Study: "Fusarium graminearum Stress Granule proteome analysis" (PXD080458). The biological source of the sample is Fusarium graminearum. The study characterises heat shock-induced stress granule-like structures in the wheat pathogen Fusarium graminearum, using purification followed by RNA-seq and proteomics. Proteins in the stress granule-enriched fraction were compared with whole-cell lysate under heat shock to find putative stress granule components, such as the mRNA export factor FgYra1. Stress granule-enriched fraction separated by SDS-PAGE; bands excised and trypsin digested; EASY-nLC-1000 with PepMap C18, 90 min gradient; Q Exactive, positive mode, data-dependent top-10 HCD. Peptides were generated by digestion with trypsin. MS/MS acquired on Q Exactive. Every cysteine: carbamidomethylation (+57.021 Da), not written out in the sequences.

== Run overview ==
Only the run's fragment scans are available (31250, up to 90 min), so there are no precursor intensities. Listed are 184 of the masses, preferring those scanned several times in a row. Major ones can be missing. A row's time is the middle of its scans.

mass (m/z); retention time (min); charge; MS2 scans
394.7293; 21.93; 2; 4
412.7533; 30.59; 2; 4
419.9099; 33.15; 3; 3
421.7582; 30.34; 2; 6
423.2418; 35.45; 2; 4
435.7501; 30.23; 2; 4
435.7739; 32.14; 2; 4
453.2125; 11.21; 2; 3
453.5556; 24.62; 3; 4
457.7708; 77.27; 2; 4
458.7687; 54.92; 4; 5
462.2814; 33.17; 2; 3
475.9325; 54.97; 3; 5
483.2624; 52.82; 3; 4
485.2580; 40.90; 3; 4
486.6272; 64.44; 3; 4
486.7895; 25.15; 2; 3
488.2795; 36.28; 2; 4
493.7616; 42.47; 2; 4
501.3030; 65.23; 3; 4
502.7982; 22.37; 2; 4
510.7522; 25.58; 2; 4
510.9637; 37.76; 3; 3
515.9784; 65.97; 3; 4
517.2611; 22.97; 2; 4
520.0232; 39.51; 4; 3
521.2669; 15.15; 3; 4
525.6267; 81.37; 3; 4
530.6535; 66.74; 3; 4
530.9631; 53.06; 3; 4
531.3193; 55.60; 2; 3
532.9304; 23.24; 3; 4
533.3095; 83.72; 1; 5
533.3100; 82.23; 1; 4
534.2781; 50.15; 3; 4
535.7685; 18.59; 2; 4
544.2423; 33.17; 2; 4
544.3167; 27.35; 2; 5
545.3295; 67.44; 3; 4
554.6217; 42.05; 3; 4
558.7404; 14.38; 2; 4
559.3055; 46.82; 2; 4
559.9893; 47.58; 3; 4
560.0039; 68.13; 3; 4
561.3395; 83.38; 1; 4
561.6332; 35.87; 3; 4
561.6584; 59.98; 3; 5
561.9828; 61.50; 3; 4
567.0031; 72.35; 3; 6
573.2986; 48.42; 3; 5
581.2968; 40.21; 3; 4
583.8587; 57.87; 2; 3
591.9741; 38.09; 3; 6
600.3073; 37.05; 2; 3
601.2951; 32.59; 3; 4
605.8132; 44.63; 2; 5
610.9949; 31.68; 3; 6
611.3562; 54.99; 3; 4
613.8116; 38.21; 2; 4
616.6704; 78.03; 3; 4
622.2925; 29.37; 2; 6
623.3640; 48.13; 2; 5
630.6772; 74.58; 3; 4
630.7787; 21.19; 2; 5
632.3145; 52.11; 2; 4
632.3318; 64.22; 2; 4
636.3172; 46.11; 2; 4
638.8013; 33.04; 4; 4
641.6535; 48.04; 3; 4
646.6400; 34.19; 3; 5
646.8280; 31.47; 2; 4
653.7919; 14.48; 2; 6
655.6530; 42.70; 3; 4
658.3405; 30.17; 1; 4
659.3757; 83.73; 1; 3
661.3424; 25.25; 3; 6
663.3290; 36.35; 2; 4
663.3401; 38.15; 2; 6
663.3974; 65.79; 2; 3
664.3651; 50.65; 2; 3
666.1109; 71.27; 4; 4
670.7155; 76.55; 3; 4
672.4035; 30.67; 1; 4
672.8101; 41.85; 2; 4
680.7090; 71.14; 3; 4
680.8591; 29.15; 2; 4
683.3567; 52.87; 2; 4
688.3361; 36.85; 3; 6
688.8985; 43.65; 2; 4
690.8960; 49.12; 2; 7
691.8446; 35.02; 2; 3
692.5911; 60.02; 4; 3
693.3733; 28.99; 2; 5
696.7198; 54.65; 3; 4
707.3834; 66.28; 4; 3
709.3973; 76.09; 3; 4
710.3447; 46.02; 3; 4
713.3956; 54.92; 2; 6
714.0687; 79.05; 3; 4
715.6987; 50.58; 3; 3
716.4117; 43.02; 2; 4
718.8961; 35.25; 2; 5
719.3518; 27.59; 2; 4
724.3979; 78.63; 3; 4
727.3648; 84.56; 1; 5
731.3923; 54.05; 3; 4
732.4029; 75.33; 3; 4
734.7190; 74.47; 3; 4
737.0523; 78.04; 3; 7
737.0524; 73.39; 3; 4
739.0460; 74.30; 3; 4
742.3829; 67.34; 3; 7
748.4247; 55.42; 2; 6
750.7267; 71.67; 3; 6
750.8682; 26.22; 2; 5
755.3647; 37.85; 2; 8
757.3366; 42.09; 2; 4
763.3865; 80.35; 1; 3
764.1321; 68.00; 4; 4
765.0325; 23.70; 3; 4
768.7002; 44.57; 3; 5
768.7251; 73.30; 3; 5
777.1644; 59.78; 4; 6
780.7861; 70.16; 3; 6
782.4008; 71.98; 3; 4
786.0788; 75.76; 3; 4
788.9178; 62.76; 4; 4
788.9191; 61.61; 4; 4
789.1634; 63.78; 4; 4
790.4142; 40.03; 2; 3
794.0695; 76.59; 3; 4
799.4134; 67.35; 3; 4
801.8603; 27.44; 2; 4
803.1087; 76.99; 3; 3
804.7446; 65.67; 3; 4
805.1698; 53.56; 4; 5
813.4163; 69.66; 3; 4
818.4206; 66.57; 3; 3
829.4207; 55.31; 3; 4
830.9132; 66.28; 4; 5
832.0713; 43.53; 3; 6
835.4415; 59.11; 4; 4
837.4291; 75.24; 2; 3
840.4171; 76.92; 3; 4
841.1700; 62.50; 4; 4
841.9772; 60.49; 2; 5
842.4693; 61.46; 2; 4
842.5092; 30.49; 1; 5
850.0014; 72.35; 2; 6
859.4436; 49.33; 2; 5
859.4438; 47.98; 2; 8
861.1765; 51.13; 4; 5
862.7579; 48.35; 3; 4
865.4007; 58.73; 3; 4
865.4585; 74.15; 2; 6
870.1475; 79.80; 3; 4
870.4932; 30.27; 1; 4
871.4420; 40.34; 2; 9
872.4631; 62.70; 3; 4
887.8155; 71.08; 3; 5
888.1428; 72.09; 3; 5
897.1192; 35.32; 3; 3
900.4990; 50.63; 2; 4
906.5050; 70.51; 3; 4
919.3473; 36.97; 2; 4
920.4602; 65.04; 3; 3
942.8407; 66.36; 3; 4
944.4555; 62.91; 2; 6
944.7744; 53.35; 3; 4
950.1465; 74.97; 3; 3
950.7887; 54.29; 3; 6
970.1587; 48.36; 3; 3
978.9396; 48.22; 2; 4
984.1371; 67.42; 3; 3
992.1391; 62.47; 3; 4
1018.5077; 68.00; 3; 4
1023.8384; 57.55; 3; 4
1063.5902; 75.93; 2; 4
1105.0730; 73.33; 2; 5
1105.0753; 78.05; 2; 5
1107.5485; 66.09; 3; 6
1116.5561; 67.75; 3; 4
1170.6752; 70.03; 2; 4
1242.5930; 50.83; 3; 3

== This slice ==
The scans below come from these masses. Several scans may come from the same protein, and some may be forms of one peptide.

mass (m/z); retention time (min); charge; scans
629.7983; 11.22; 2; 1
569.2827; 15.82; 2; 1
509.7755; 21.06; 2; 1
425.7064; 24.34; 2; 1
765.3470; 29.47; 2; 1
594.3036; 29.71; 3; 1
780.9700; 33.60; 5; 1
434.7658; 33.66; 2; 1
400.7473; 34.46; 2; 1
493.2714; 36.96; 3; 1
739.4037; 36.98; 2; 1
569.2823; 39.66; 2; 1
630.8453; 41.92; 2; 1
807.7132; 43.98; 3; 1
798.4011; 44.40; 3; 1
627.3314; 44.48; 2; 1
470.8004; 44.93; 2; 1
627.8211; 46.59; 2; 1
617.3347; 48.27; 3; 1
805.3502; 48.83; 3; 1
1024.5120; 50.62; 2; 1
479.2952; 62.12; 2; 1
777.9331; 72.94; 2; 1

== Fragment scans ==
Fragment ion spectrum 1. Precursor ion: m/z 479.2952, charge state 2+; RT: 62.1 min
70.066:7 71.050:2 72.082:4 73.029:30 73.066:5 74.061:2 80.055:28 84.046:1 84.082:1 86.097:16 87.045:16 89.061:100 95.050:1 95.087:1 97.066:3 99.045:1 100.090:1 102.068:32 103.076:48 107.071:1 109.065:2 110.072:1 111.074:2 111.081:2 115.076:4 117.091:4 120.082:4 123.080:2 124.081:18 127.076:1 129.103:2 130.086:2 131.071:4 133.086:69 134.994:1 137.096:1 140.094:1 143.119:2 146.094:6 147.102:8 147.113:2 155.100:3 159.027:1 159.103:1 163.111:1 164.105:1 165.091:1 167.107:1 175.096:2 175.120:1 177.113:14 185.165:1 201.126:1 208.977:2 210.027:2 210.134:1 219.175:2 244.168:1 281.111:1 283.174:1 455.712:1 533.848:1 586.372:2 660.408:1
Annotation: -
Possible sequences: none found

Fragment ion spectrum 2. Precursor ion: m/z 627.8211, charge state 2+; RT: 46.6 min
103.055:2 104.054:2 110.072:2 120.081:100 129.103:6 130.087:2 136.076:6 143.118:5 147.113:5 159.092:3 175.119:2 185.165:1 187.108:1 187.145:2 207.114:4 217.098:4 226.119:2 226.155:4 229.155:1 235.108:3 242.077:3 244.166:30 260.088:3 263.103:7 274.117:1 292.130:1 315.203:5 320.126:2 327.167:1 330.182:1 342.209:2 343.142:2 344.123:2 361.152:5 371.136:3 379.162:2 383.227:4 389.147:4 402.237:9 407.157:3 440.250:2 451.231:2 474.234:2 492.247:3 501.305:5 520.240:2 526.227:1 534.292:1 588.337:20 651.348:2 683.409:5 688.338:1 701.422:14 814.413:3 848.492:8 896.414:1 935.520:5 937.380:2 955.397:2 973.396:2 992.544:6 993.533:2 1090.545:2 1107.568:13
Annotation:
- 147.113: y1
- 244.166: y2
- 315.203: y3
- 402.237: y4
- 501.305: y5
- 588.337: y6
- 701.422: y7
- 848.492: y8
- 935.520: y9
- 992.544: y10
- 1107.568: y11
- 263.103: b2
- 320.126: b3
- 407.157: b4
- 129.103: y1-H2O
- 130.087: y1-NH3
- 226.155: y2-H2O
- 683.409: y7-H2O
- 342.209: y7-H2O 2+
- 1090.545: y11-NH3
- 389.147: b4-H2O
- 235.108: a2
- 292.130: a3
- 379.162: a4
- 187.108: internal-SV
- 242.077: internal-N(+0.98)GS-H2O
- 260.088: internal-N(+0.98)GS
- 120.081: immonium F
Possible sequences:
  FN(+0.98)GSFLSVSAPK 99%

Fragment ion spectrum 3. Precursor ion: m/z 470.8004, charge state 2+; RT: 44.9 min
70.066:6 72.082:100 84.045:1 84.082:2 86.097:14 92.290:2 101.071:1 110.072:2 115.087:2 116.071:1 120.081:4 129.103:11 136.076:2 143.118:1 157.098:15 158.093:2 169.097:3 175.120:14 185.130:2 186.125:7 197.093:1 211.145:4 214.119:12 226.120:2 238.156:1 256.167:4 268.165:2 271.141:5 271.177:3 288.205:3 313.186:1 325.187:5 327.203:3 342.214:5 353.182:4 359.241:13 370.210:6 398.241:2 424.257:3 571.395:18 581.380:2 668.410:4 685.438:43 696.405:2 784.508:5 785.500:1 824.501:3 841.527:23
Annotation:
- 175.120: y1
- 288.205: y2
- 359.241: y3
- 571.395: y5
- 685.438: y6
- 784.508: y7
- 841.527: y8
- 157.098: b2
- 256.167: b3
- 370.210: b4
- 158.093: y1-NH3
- 271.177: y2-NH3
- 342.214: y3-NH3
- 668.410: y6-NH3
- 824.501: y8-NH3
- 238.156: b3-H2O
- 353.182: b4-NH3
- 129.103: a2
- 185.130: internal-LA
- 186.125: internal-VN-CO
- 214.119: internal-VN
- 271.141: internal-GVN
- 313.186: internal-VNV
- 327.203: internal-NVL
- 398.241: internal-NVLA
- 72.082: immonium V
- 86.097: immonium L/I
Possible sequences:
  VGVNVLALR 99%

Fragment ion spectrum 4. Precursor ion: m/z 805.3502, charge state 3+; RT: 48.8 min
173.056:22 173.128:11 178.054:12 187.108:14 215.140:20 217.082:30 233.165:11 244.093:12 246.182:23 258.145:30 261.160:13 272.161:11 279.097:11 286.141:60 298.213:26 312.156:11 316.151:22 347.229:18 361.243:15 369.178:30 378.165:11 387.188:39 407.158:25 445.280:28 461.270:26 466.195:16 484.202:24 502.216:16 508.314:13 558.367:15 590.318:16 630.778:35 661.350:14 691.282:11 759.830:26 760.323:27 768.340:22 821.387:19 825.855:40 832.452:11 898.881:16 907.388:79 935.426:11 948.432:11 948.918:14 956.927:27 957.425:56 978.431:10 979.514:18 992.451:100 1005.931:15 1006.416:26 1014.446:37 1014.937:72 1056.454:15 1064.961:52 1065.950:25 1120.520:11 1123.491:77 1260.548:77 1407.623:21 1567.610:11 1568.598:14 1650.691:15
Annotation:
- 246.182: y2
- 347.229: y3
- 461.270: y4
- 590.318: y5
- 661.350: y6
- 821.387: y7
- 935.426: y8
- 992.451: y9
- 1123.491: y10
- 1260.548: y11
- 630.778: y11 2+
- 1407.623: y12
- 768.340: y13 2+
- 1650.691: y14
- 825.855: y14 2+
- 907.388: y15 2+
- 956.927: y16 2+
- 1064.961: y18 2+
- 173.056: b2
- 286.141: b3
- 387.188: b4
- 502.216: b5
- 759.830: y13-NH3 2+
- 898.881: y15-NH3 2+
- 1005.931: y17-NH3 2+
- 1056.454: y18-NH3 2+
- 369.178: b4-H2O
- 484.202: b5-H2O
- 258.145: a3
- 215.140: internal-LT
- 217.082: internal-TD
- 244.093: internal-DQ
- 272.161: internal-GLT
- 279.097: internal-YD
- 316.151: internal-TDV
- 378.165: internal-DVY
- 407.158: internal-YDQ
- 957.425: y16 2+ isotope
Possible sequences:
  DGLTDVYDQFHMGNCAENTVK 99%

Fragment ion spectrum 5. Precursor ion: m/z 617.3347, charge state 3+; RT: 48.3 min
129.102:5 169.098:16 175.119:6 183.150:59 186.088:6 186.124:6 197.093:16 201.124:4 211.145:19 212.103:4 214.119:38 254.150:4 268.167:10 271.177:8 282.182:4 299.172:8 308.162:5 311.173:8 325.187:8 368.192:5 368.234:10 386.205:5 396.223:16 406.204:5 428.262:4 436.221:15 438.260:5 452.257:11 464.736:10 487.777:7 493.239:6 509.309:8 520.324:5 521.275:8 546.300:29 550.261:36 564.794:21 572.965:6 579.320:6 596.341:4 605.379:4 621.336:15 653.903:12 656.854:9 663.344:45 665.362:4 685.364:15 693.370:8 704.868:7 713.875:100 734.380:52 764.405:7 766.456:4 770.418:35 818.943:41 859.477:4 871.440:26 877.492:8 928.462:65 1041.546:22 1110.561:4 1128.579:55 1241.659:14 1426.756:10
Annotation:
- 175.119: y1
- 406.204: y4
- 493.239: y5
- 550.261: y6
- 663.344: y7
- 734.380: y8
- 871.440: y9
- 436.221: y9 2+
- 928.462: y10
- 464.736: y10 2+
- 1041.546: y11
- 521.275: y11 2+
- 1128.579: y12
- 564.794: y12 2+
- 1241.659: y13
- 621.336: y13 2+
- 656.854: y14 2+
- 685.364: y15 2+
- 1426.756: y16
- 713.875: y16 2+
- 770.418: y17 2+
- 818.943: y18 2+
- 546.300: y18 3+
- 214.119: b2
- 311.173: b3
- 1110.561: y12-H2O
- 704.868: y16-H2O 2+
- 197.093: b2-NH3
- 186.124: a2
- 183.150: internal-PL-CO
- 186.088: internal-GGA
- 201.124: internal-IS
- 211.145: internal-PL
- 212.103: internal-NP
- 268.167: internal-PLG
- 299.172: internal-LGGA
- 325.187: internal-NPL
- 396.223: internal-PLGGA
- 509.309: internal-PLGGAI
Possible sequences:
  VNPLGGAISLGHALGSSGSR 99%

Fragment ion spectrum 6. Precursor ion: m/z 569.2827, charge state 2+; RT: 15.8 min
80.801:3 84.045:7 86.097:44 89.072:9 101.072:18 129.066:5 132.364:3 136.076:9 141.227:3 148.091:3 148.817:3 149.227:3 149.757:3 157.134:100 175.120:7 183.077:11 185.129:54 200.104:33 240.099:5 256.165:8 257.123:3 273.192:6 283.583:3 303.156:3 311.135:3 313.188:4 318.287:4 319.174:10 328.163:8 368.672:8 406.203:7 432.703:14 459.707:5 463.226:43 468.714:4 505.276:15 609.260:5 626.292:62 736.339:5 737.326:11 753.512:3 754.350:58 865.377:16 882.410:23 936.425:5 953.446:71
Annotation:
- 175.120: y1
- 319.174: y3
- 406.203: y4
- 463.226: y5
- 626.292: y6
- 754.350: y7
- 882.410: y8
- 953.446: y9
- 185.129: b2
- 256.165: b3
- 609.260: y6-NH3
- 736.339: y7-H2O
- 737.326: y7-NH3
- 368.672: y7-H2O 2+
- 865.377: y8-NH3
- 432.703: y8-H2O 2+
- 936.425: y9-NH3
- 468.714: y9-NH3 2+
- 157.134: a2
- 200.104: internal-AQ
- 313.188: internal-IAQ
- 328.163: internal-AQQ
- 84.045: immonium Q-NH3
- 86.097: immonium L/I
- 101.072: immonium Q
- 136.076: immonium Y
Possible sequences:
  AIAQQYGSGSR 90%

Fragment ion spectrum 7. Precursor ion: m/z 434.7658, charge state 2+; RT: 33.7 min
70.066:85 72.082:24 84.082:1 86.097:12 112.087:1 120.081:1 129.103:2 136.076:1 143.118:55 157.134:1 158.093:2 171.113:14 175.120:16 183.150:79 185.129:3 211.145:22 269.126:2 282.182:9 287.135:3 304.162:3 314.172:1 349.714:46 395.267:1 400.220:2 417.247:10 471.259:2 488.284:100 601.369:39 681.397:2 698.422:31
Annotation:
- 175.120: y1
- 304.162: y2
- 417.247: y3
- 488.284: y4
- 601.369: y5
- 698.422: y6
- 349.714: y6 2+
- 171.113: b2
- 158.093: y1-NH3
- 287.135: y2-NH3
- 400.220: y3-NH3
- 471.259: y4-NH3
- 681.397: y6-NH3
- 143.118: a2
- 157.134: internal-IA-CO
- 183.150: internal-PI-CO
- 185.129: internal-IA
- 211.145: internal-PI
- 282.182: internal-PIA
- 314.172: internal-ALE
- 395.267: internal-PIAL
- 70.066: immonium P
- 72.082: immonium V
- 86.097: immonium L/I
- 112.087: immonium R-NH3
Possible sequences:
  AVPIALER 99%

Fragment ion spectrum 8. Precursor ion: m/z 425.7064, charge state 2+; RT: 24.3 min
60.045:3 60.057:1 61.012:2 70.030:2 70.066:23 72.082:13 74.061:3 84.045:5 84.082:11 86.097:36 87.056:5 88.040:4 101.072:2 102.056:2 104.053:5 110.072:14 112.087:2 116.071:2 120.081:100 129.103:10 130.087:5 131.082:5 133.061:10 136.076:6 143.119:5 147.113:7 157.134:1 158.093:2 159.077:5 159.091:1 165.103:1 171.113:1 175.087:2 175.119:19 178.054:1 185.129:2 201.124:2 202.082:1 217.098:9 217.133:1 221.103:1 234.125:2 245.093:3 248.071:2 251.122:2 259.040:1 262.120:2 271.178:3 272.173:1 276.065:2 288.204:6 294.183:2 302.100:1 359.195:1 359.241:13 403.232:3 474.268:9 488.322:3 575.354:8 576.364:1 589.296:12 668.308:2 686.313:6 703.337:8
Annotation:
- 175.119: y1
- 288.204: y2
- 359.241: y3
- 474.268: y4
- 589.296: y5
- 703.337: y6
- 262.120: b2
- 158.093: y1-NH3
- 271.178: y2-NH3
- 686.313: y6-NH3
- 245.093: b2-NH3
- 234.125: a2
- 157.134: internal-AL-CO
- 185.129: internal-AL
- 302.100: internal-DDA
- 86.097: immonium L/I
- 87.056: immonium N
- 88.040: immonium D
- 112.087: immonium R-NH3
- 120.081: immonium F
Possible sequences:
  FNDDALR 99%

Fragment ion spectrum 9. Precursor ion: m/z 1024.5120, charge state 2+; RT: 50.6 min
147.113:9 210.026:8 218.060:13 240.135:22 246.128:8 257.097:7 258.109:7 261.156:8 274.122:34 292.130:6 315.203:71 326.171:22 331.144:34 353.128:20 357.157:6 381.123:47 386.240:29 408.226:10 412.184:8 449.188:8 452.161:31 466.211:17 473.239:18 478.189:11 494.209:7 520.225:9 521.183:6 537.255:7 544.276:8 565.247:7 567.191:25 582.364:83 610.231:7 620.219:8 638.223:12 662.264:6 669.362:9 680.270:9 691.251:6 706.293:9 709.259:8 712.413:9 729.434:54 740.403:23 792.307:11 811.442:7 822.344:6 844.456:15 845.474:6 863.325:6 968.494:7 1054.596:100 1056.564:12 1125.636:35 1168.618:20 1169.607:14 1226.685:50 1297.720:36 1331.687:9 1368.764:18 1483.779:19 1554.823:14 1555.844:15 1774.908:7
Annotation:
- 147.113: y1
- 315.203: y3
- 386.240: y4
- 582.364: y6
- 729.434: y7
- 844.456: y8
- 1054.596: y10
- 1125.636: y11
- 1226.685: y12
- 1297.720: y13
- 1368.764: y14
- 1483.779: y15
- 1554.823: y16
- 1774.908: y18
- 274.122: b2
- 331.144: b3
- 494.209: b4
- 565.247: b5
- 680.270: b6
- 822.344: b8
- 712.413: y7-NH3
- 662.264: b6-H2O
- 246.128: a2
- 466.211: a4
- 218.060: internal-CG
- 240.135: internal-APA
- 258.109: internal-ADA
- 292.130: internal-GYA
- 326.171: internal-PID
- 381.123: internal-CGY
- 452.161: internal-CGYA
- 473.239: internal-PIDF
- 669.362: internal-PIDFPV
Possible sequences:
  ICGYADAATAPIDFPVAPAK 99%

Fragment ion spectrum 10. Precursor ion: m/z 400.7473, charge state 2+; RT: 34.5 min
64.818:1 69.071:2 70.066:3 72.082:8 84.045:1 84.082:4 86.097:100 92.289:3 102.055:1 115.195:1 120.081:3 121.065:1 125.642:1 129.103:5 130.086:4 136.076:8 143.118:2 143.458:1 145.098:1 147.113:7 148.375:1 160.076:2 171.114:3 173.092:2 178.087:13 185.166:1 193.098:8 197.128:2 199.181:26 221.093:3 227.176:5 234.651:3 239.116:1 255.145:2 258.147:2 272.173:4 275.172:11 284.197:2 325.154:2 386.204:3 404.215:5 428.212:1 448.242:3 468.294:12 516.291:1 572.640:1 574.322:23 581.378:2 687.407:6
Annotation:
- 147.113: y1
- 275.172: y3
- 404.215: y4
- 574.322: y6
- 687.407: y7
- 227.176: b2
- 284.197: b3
- 129.103: y1-H2O
- 130.086: y1-NH3
- 258.147: y3-NH3
- 386.204: y4-H2O
- 199.181: a2
- 143.118: internal-LG-CO
- 171.114: internal-LG
- 84.045: immonium E-H2O
- 84.082: immonium K-NH3
- 86.097: immonium L/I
- 102.055: immonium E
Possible sequences:
  ILGLEGAK 99%

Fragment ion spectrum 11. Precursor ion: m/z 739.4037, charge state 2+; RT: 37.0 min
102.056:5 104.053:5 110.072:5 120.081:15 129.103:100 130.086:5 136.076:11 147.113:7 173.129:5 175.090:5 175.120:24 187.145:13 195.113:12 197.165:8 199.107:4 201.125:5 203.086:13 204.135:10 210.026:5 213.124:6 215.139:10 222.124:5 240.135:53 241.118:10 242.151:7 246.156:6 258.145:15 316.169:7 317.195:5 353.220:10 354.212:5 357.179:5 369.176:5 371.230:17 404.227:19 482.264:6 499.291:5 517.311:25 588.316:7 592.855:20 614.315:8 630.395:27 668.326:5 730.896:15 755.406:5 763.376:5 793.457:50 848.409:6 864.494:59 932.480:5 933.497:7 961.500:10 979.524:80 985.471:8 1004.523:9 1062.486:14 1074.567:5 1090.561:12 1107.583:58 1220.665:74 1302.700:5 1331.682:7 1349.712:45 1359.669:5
Annotation:
- 175.120: y1
- 246.156: y2
- 317.195: y3
- 404.227: y4
- 517.311: y5
- 630.395: y6
- 793.457: y7
- 864.494: y8
- 979.524: y9
- 1107.583: y10
- 1220.665: y11
- 1349.712: y12
- 258.145: b2
- 371.230: b3
- 499.291: b4
- 614.315: b5
- 848.409: b7
- 961.500: b8
- 1090.561: y10-NH3
- 240.135: b2-H2O
- 241.118: b2-NH3
- 353.220: b3-H2O
- 482.264: b4-NH3
- 668.326: b6-NH3
- 730.896: p-NH3 2+
- 173.129: internal-LS-CO
- 201.125: internal-LS
- 242.151: internal-LQ
- 357.179: internal-LQD
- 102.056: immonium E
- 136.076: immonium Y
Possible sequences:
  KELQDAYILSAAR 99%

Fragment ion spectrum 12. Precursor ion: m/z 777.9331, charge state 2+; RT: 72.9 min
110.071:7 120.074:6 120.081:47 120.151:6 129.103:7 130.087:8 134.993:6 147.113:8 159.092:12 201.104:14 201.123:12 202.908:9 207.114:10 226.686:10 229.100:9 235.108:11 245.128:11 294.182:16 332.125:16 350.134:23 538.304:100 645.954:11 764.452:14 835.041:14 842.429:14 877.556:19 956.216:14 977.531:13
Annotation:
- 147.113: y1
- 294.182: y2
- 538.304: y4
- 877.556: y7
- 235.108: b2
- 350.134: b3
- 129.103: y1-H2O
- 130.087: y1-NH3
- 332.125: b3-H2O
- 207.114: a2
- 245.128: internal-PF
- 120.081: immonium F
Possible sequences:
  FSDLNTLIIPFFK 98%

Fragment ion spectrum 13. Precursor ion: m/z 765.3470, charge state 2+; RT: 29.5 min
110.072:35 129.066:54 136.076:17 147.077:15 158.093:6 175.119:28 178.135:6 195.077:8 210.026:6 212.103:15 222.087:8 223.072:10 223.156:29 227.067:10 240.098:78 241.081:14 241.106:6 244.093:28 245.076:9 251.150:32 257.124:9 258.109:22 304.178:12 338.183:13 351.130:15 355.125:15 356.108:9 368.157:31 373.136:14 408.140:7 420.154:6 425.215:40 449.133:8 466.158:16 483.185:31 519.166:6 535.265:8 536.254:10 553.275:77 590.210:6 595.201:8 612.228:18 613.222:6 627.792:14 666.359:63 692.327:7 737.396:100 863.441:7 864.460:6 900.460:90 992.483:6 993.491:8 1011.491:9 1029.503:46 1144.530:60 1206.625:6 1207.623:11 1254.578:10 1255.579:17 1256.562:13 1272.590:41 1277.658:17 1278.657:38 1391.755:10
Annotation:
- 175.119: y1
- 338.183: y2
- 425.215: y3
- 553.275: y4
- 666.359: y5
- 737.396: y6
- 900.460: y7
- 1029.503: y8
- 1144.530: y9
- 1272.590: y10
- 258.109: b2
- 158.093: y1-NH3
- 535.265: y4-H2O
- 1011.491: y8-H2O
- 1254.578: y10-H2O
- 627.792: y10-H2O 2+
- 240.098: b2-H2O
- 241.081: b2-NH3
- 368.157: b3-H2O
- 483.185: b4-H2O
- 612.228: b5-H2O
- 227.067: internal-DE-H2O
- 244.093: internal-QD
- 245.076: internal-DE
- 257.124: internal-QQ
- 355.125: internal-QDE-H2O
- 373.136: internal-QDE
- 408.140: internal-DEY
- 136.076: immonium Y
Possible sequences:
  EQQDEYAIQSYR 99%

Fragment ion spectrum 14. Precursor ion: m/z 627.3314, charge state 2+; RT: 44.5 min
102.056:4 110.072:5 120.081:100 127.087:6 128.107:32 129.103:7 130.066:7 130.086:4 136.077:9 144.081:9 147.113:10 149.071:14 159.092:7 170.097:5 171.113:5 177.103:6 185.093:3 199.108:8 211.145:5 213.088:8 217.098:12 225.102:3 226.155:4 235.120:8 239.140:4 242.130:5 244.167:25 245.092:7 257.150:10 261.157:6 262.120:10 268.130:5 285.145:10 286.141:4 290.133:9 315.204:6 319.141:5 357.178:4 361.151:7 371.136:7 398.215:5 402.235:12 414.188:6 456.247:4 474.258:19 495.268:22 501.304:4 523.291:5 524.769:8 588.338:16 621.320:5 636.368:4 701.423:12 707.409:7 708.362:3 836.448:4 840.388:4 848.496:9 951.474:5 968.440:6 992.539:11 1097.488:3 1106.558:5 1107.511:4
Against scan 2, the neutral mass is about 0.98 Da lighter. Recurring here: that scan's y2, y3, y4, y5, y6, y7, y8 and y10. Shifted by that mass: scan 2's b2 to 262.120, b3 to 319.141.
Annotation:
- 147.113: y1
- 244.167: y2
- 315.204: y3
- 402.235: y4
- 501.304: y5
- 588.338: y6
- 701.423: y7
- 848.496: y8
- 992.539: y10
- 262.120: b2
- 319.141: b3
- 129.103: y1-H2O
- 130.086: y1-NH3
- 226.155: y2-H2O
- 245.092: b2-NH3
- 120.081: immonium F
Possible sequences:
  FNGSFLSVSAPK 99%

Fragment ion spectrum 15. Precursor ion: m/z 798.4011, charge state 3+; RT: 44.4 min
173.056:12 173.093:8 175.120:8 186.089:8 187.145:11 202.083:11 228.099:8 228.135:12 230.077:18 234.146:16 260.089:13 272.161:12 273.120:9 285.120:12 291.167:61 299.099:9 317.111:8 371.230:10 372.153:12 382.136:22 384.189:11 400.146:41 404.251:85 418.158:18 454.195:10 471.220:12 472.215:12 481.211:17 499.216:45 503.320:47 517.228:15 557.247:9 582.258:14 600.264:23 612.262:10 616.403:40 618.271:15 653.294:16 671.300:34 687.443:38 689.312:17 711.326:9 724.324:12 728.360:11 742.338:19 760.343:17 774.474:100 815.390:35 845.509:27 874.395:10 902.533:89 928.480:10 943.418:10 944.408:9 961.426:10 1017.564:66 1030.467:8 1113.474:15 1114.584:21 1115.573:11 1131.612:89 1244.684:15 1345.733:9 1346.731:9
Annotation:
- 234.146: y2
- 291.167: y3
- 404.251: y4
- 503.320: y5
- 616.403: y6
- 687.443: y7
- 774.474: y8
- 845.509: y9
- 902.533: y10
- 1017.564: y11
- 1131.612: y12
- 1244.684: y13
- 1345.733: y14
- 173.056: b2
- 260.089: b3
- 317.111: b4
- 418.158: b5
- 517.228: b6
- 618.271: b7
- 689.312: b8
- 760.343: b9
- 874.395: b10
- 961.426: b11
- 1114.584: y12-NH3
- 299.099: b4-H2O
- 400.146: b5-H2O
- 499.216: b6-H2O
- 600.264: b7-H2O
- 671.300: b8-H2O
- 742.338: b9-H2O
- 943.418: b11-H2O
- 944.408: b11-NH3
- 173.093: internal-TA
- 186.089: internal-AN
- 202.083: internal-NS
- 228.135: internal-LN
- 230.077: internal-ND
- 272.161: internal-VTA
- 273.120: internal-ANS
- 371.230: internal-SALV
- 1346.731: y14 isotope
Possible sequences:
  DGSGTVTAANSSTLNDGASALVLGSK 99%

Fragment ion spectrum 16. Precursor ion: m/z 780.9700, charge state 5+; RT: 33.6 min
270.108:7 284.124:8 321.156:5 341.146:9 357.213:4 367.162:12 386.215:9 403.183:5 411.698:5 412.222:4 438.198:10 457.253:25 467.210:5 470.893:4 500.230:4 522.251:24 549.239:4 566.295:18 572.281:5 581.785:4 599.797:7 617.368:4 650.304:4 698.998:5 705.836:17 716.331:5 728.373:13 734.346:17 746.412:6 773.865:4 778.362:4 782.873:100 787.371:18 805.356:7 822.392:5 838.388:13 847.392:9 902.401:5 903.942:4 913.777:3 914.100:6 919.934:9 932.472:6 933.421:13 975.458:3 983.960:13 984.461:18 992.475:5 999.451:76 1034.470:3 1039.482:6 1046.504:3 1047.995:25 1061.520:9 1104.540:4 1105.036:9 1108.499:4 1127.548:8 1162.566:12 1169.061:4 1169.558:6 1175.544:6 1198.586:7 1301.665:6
Annotation:
- 386.215: y4
- 457.253: y5
- 572.281: y6
- 716.331: y8
- 787.371: y9
- 902.401: y10
- 999.451: y11
- 500.230: y11 2+
- 1127.548: y12
- 1198.586: y13
- 599.797: y13 2+
- 705.836: y15 2+
- 470.893: y15 3+
- 734.346: y16 2+
- 782.873: y17 2+
- 522.251: y17 3+
- 847.392: y18 2+
- 903.942: y19 2+
- 357.213: b3
- 617.368: b5
- 746.412: b6
- 932.472: b8
- 1061.520: b9
- 1162.566: b10
- 581.785: b10 2+
- 919.934: b16 2+
- 983.960: b17 2+
- 1047.995: b18 2+
- 698.998: b18 3+
- 1104.540: b19 2+
- 1169.061: b20 2+
- 321.156: y7-H2O 2+
- 773.865: y17-H2O 2+
- 975.458: b17-NH3 2+
- 1039.482: b18-NH3 2+
- 270.108: internal-GPD
- 284.124: internal-PEG
- 341.146: internal-GPDA
- 367.162: internal-PGPD
- 412.222: internal-PDAK
- 438.198: internal-PGPDA
- 566.295: internal-PGPDAK
- 984.461: b17 2+ isotope
- 1105.036: b19 2+ isotope
- 1169.558: b20 2+ isotope
Possible sequences:
  IKDLFEGEETPEGHQQQQIEPGPDAKPDAGSDAGPGR 99%

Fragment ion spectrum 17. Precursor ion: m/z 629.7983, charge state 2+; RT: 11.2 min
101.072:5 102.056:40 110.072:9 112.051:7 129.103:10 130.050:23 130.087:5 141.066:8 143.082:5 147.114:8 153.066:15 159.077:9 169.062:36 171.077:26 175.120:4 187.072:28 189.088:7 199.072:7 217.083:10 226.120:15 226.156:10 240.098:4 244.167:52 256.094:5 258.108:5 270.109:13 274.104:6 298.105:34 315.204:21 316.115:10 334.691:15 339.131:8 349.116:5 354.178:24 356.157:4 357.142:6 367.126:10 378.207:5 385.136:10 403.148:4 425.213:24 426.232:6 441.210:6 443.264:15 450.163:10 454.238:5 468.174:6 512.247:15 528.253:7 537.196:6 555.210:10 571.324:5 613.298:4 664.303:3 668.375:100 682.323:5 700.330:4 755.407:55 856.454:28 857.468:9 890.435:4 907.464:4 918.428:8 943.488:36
Annotation:
- 147.114: y1
- 244.167: y2
- 315.204: y3
- 443.264: y4
- 571.324: y5
- 668.375: y6
- 334.691: y6 2+
- 755.407: y7
- 378.207: y7 2+
- 856.454: y8
- 943.488: y9
- 187.072: b2
- 316.115: b3
- 403.148: b4
- 129.103: y1-H2O
- 130.087: y1-NH3
- 226.156: y2-H2O
- 426.232: y4-NH3
- 528.253: y10-NH3 2+
- 169.062: b2-H2O
- 298.105: b3-H2O
- 385.136: b4-H2O
- 102.056: a1
- 159.077: a2
- 171.077: internal-ST-H2O
- 189.088: internal-ST
- 199.072: internal-ES-H2O
- 217.083: internal-ES
- 226.120: internal-PQ
- 256.094: internal-GES-H2O
- 274.104: internal-GES
- 354.178: internal-PQQ
- 425.213: internal-PQQA
- 441.210: internal-SPQQ
- 101.072: immonium Q
Possible sequences:
  EGESTSPQQAPK 99%

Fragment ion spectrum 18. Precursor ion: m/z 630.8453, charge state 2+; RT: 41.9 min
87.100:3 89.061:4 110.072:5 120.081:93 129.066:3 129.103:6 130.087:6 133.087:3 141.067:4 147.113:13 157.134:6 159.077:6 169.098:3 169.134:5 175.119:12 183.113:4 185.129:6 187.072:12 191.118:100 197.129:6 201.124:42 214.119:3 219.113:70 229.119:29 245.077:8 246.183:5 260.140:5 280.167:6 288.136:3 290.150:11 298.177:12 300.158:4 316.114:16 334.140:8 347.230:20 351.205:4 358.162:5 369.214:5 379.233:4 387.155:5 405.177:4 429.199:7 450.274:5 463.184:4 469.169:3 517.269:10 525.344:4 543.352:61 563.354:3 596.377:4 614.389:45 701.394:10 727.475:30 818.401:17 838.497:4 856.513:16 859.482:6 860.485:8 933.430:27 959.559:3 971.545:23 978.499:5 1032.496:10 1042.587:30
Annotation:
- 147.113: y1
- 246.183: y2
- 347.230: y3
- 543.352: y5
- 614.389: y6
- 727.475: y7
- 856.513: y8
- 971.545: y9
- 1042.587: y10
- 219.113: b2
- 290.150: b3
- 405.177: b4
- 129.103: y1-H2O
- 130.087: y1-NH3
- 525.344: y5-H2O
- 596.377: y6-H2O
- 838.497: y8-H2O
- 191.118: a2
- 157.134: internal-IA-CO
- 159.077: internal-AD-CO
- 169.098: internal-AP
- 169.134: internal-PV-CO
- 183.113: internal-VT-H2O
- 185.129: internal-IA
- 187.072: internal-AD
- 197.129: internal-PV
- 201.124: internal-VT
- 245.077: internal-DE
- 280.167: internal-PVT-H2O
- 298.177: internal-PVT
- 316.114: internal-ADE
- 334.140: internal-FAD
- 358.162: internal-DEI
- 369.214: internal-APVT
- 429.199: internal-ADEI
- 463.184: internal-FADE
- 120.081: immonium F
Possible sequences:
  AFADEIAPVTVK 99%

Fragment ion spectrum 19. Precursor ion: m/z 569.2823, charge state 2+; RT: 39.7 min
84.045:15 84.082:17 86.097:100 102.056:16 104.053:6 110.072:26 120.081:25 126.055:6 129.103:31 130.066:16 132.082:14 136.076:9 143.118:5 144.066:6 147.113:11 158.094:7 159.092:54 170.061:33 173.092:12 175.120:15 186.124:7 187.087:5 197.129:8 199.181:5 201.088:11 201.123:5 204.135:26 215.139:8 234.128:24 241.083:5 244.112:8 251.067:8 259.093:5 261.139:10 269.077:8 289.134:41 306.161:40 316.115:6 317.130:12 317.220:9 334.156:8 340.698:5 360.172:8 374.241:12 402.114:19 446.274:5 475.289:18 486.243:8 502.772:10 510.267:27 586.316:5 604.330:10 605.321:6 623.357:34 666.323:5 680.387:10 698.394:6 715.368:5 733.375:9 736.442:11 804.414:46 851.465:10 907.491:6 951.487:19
Annotation:
- 147.113: y1
- 204.135: y2
- 317.220: y3
- 374.241: y4
- 475.289: y5
- 604.330: y6
- 733.375: y7
- 804.414: y8
- 951.487: y9
- 334.156: b2
- 129.103: y1-H2O
- 186.124: y2-H2O
- 586.316: y6-H2O
- 715.368: y7-H2O
- 306.161: a2
- 173.092: internal-AE-CO
- 201.088: internal-AE
- 241.083: internal-EE-H2O
- 259.093: internal-EE
- 84.045: immonium E-H2O
- 84.082: immonium K-NH3
- 86.097: immonium L/I
- 102.056: immonium E
- 120.081: immonium F
- 159.092: immonium W
Possible sequences:
  WFAEETGLGK 99%

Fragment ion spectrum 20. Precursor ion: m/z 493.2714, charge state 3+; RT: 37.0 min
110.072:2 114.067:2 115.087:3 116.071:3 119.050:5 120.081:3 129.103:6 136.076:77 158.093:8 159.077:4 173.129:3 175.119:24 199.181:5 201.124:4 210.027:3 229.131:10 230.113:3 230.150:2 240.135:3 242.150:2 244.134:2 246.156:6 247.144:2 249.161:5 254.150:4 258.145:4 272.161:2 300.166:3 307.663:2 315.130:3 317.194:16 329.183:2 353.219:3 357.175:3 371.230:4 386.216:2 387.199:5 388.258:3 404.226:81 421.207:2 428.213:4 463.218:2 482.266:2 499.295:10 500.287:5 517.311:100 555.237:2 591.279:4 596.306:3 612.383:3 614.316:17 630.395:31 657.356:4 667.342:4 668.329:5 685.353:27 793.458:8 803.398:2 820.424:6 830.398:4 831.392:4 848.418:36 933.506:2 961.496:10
Same neutral mass as scan 11, at another charge and at about the same time. Recurring here: scan 11's b8, y1, y2, y3, y4, y5, y6 and y7.
Annotation:
- 175.119: y1
- 246.156: y2
- 317.194: y3
- 404.226: y4
- 517.311: y5
- 630.395: y6
- 793.458: y7
- 258.145: b2
- 371.230: b3
- 614.316: b5
- 307.663: b5 2+
- 685.353: b6
- 848.418: b7
- 961.496: b8
- 158.093: y1-NH3
- 229.131: y2-NH3
- 300.166: y3-NH3
- 386.216: y4-H2O
- 387.199: y4-NH3
- 500.287: y5-NH3
- 612.383: y6-H2O
- 240.135: b2-H2O
- 353.219: b3-H2O
- 482.266: b4-NH3
- 596.306: b5-H2O
- 667.342: b6-H2O
- 668.329: b6-NH3
- 831.392: b7-NH3
- 230.150: a2
- 657.356: a6
- 820.424: a7
- 933.506: a8
- 159.077: internal-SA
- 173.129: internal-LS-CO
- 201.124: internal-LS
- 230.113: internal-SAA
- 242.150: internal-LQ
- 254.150: internal-LSA-H2O
- 272.161: internal-LSA
- 315.130: internal-QDA
- 357.175: internal-LQD
- 428.213: internal-LQDA
- 463.218: internal-DAYI
- 136.076: immonium Y
Possible sequences:
  KELQDAYILSAAR 99%

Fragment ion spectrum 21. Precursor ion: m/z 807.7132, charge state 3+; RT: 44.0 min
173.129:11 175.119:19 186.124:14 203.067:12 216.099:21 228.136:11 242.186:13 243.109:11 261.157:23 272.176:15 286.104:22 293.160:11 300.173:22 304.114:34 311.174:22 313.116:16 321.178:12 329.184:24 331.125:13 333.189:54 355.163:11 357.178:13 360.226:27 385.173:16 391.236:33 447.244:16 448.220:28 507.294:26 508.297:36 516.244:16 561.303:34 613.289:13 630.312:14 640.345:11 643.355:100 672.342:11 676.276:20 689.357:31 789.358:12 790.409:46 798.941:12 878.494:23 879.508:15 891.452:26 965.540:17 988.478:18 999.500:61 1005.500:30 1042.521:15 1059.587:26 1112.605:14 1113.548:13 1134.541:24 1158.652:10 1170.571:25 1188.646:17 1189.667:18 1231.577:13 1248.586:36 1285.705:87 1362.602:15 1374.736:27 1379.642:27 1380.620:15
Annotation:
- 175.119: y1
- 333.189: y3
- 448.220: y4
- 561.303: y5
- 689.357: y6
- 790.409: y7
- 891.452: y8
- 1005.500: y9
- 1134.541: y10
- 1248.586: y11
- 203.067: b2
- 304.114: b3
- 630.312: b6
- 1042.521: b10
- 216.099: y4-NH3 2+
- 988.478: y9-NH3
- 1362.602: y12-NH3
- 286.104: b3-H2O
- 385.173: b4-H2O
- 613.289: b6-NH3
- 357.178: internal-QLD
Possible sequences:
  SDTVNLAQNVMNENTTQLDTGR 99%

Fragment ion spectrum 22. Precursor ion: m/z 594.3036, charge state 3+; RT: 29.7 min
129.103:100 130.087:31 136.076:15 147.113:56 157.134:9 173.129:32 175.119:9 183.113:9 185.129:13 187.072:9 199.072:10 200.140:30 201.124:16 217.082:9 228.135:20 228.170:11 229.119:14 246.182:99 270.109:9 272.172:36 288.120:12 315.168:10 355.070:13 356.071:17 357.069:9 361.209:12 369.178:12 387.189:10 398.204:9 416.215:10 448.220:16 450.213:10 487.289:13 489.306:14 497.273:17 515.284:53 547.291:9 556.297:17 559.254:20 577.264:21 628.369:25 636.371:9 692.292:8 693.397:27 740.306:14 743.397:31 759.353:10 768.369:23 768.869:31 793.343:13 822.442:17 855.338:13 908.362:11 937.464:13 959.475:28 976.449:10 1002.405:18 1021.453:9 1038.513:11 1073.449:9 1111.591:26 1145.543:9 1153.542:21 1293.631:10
Annotation:
- 147.113: y1
- 246.182: y2
- 361.209: y3
- 489.306: y4
- 636.371: y5
- 693.397: y6
- 822.442: y7
- 937.464: y8
- 1038.513: y9
- 1153.542: y10
- 315.168: b3
- 416.215: b4
- 515.284: b5
- 628.369: b6
- 743.397: b7
- 959.475: b9
- 1145.543: b11
- 768.369: b14 2+
- 129.103: y1-H2O
- 130.087: y1-NH3
- 228.170: y2-H2O
- 398.204: b4-H2O
- 497.273: b5-H2O
- 487.289: a5
- 173.129: internal-TV-CO
- 183.113: internal-TV-H2O
- 187.072: internal-GE
- 199.072: internal-DT-H2O
- 201.124: internal-TV
- 217.082: internal-DT
- 229.119: internal-ID
- 270.109: internal-GET-H2O
- 288.120: internal-GET
- 387.189: internal-GETV
- 448.220: internal-GFKD
- 768.869: b14 2+ isotope
Possible sequences:
  KGETVIDTDEGFKDVK 99%

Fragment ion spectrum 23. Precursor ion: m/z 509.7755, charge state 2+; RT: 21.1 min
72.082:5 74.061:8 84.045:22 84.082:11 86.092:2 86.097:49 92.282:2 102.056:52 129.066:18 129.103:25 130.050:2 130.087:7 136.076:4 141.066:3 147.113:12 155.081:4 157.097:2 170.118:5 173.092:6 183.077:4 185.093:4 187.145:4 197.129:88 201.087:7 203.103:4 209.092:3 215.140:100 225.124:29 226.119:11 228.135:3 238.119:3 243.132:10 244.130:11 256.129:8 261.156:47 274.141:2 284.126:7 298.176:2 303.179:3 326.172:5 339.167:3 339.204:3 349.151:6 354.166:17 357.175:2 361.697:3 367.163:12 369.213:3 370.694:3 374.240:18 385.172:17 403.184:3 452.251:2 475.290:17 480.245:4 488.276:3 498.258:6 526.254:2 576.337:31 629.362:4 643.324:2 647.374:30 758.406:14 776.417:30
Annotation:
- 147.113: y1
- 261.156: y2
- 374.240: y3
- 475.290: y4
- 576.337: y5
- 647.374: y6
- 776.417: y7
- 243.132: b2
- 129.103: y1-H2O
- 130.087: y1-NH3
- 244.130: y2-NH3
- 629.362: y6-H2O
- 225.124: b2-H2O
- 354.166: b3-H2O
- 526.254: b5-H2O
- 102.056: a1
- 215.140: a2
- 155.081: internal-AT-H2O
- 173.092: internal-AT
- 183.077: internal-EA-H2O
- 185.093: internal-TT-H2O
- 201.087: internal-EA
- 203.103: internal-TT
- 228.135: internal-IN
- 256.129: internal-ATT-H2O
- 274.141: internal-ATT
- 403.184: internal-EATT
- 74.061: immonium T
- 84.045: immonium E-H2O
- 84.082: immonium K-NH3
- 86.097: immonium L/I
Possible sequences:
  EIEATTINK 99%

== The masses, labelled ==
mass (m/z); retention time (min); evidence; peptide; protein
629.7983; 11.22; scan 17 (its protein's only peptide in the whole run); EGESTSPQQAPK; C2H2-type domain-containing protein (A0A2H3FHP5) (rests on one peptide)
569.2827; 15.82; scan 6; AIAQQYGSGSR; FG05087
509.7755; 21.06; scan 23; EIEATTINK; FG05087
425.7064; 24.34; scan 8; FNDDALR; Chromosome 3, complete genome (I1S6X7)
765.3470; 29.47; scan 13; EQQDEYAIQSYR; FG05087
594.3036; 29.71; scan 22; KGETVIDTDEGFKDVK; FG05087
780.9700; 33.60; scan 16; IKDLFEGEETPEGHQQQQIEPGPDAKPDAGSDAGPGR; Chromosome 3, complete genome (I1S6X7)
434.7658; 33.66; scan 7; AVPIALER; FG05087
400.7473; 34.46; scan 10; ILGLEGAK; FG05087
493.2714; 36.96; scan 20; KELQDAYILSAAR; FG05087
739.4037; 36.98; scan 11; KELQDAYILSAAR; FG05087
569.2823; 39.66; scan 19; WFAEETGLGK; Chromosome 3, complete genome (I1S6X7)
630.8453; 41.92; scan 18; AFADEIAPVTVK; FG05087
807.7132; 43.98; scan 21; SDTVNLAQNVMNENTTQLDTGR; Chromosome 3, complete genome (I1S6X7)
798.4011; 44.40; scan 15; DGSGTVTAANSSTLNDGASALVLGSK; FG05087
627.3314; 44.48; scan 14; FNGSFLSVSAPK; FG05087
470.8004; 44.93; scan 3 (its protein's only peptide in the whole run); VGVNVLALR; Enoyl reductase (ER) domain-containing protein (A0A9N8NEK1) (rests on one peptide)
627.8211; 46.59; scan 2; FN(+0.98)GSFLSVSAPK; FG05087
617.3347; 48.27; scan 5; VNPLGGAISLGHALGSSGSR; FG05087
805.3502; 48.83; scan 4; DGLTDVYDQFHMGNCAENTVK; FG05087
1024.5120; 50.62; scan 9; ICGYADAATAPIDFPVAPAK; FG05087
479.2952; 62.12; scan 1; unknown; -
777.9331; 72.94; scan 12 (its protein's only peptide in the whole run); FSDLNTLIIPFFK; iorf343 (rests on one peptide)

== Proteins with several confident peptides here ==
- Scans 2, 4, 5, 6, 7, 9, 10, 11, 13, 14, 15, 18, 20, 22 and 23: 13 peptides of Acetyl-CoA acetyltransferase FG05087, mitochondrial (FG05087, I1RMA2, Gibberella zeae). These scans cover residues 33-45, 51-62, 112-120, 180-200, 207-218, 228-239, 242-257, 271-307, 312-339 and 366-393 of its 430 residues.
- Scans 8, 16, 19 and 21: 4 peptides of Chromosome 3, complete genome (FGRAMPH1_01T16197, I1S6X7, Gibberella zeae). These scans cover residues 71-80, 137-143 and 202-260 of its 291 residues.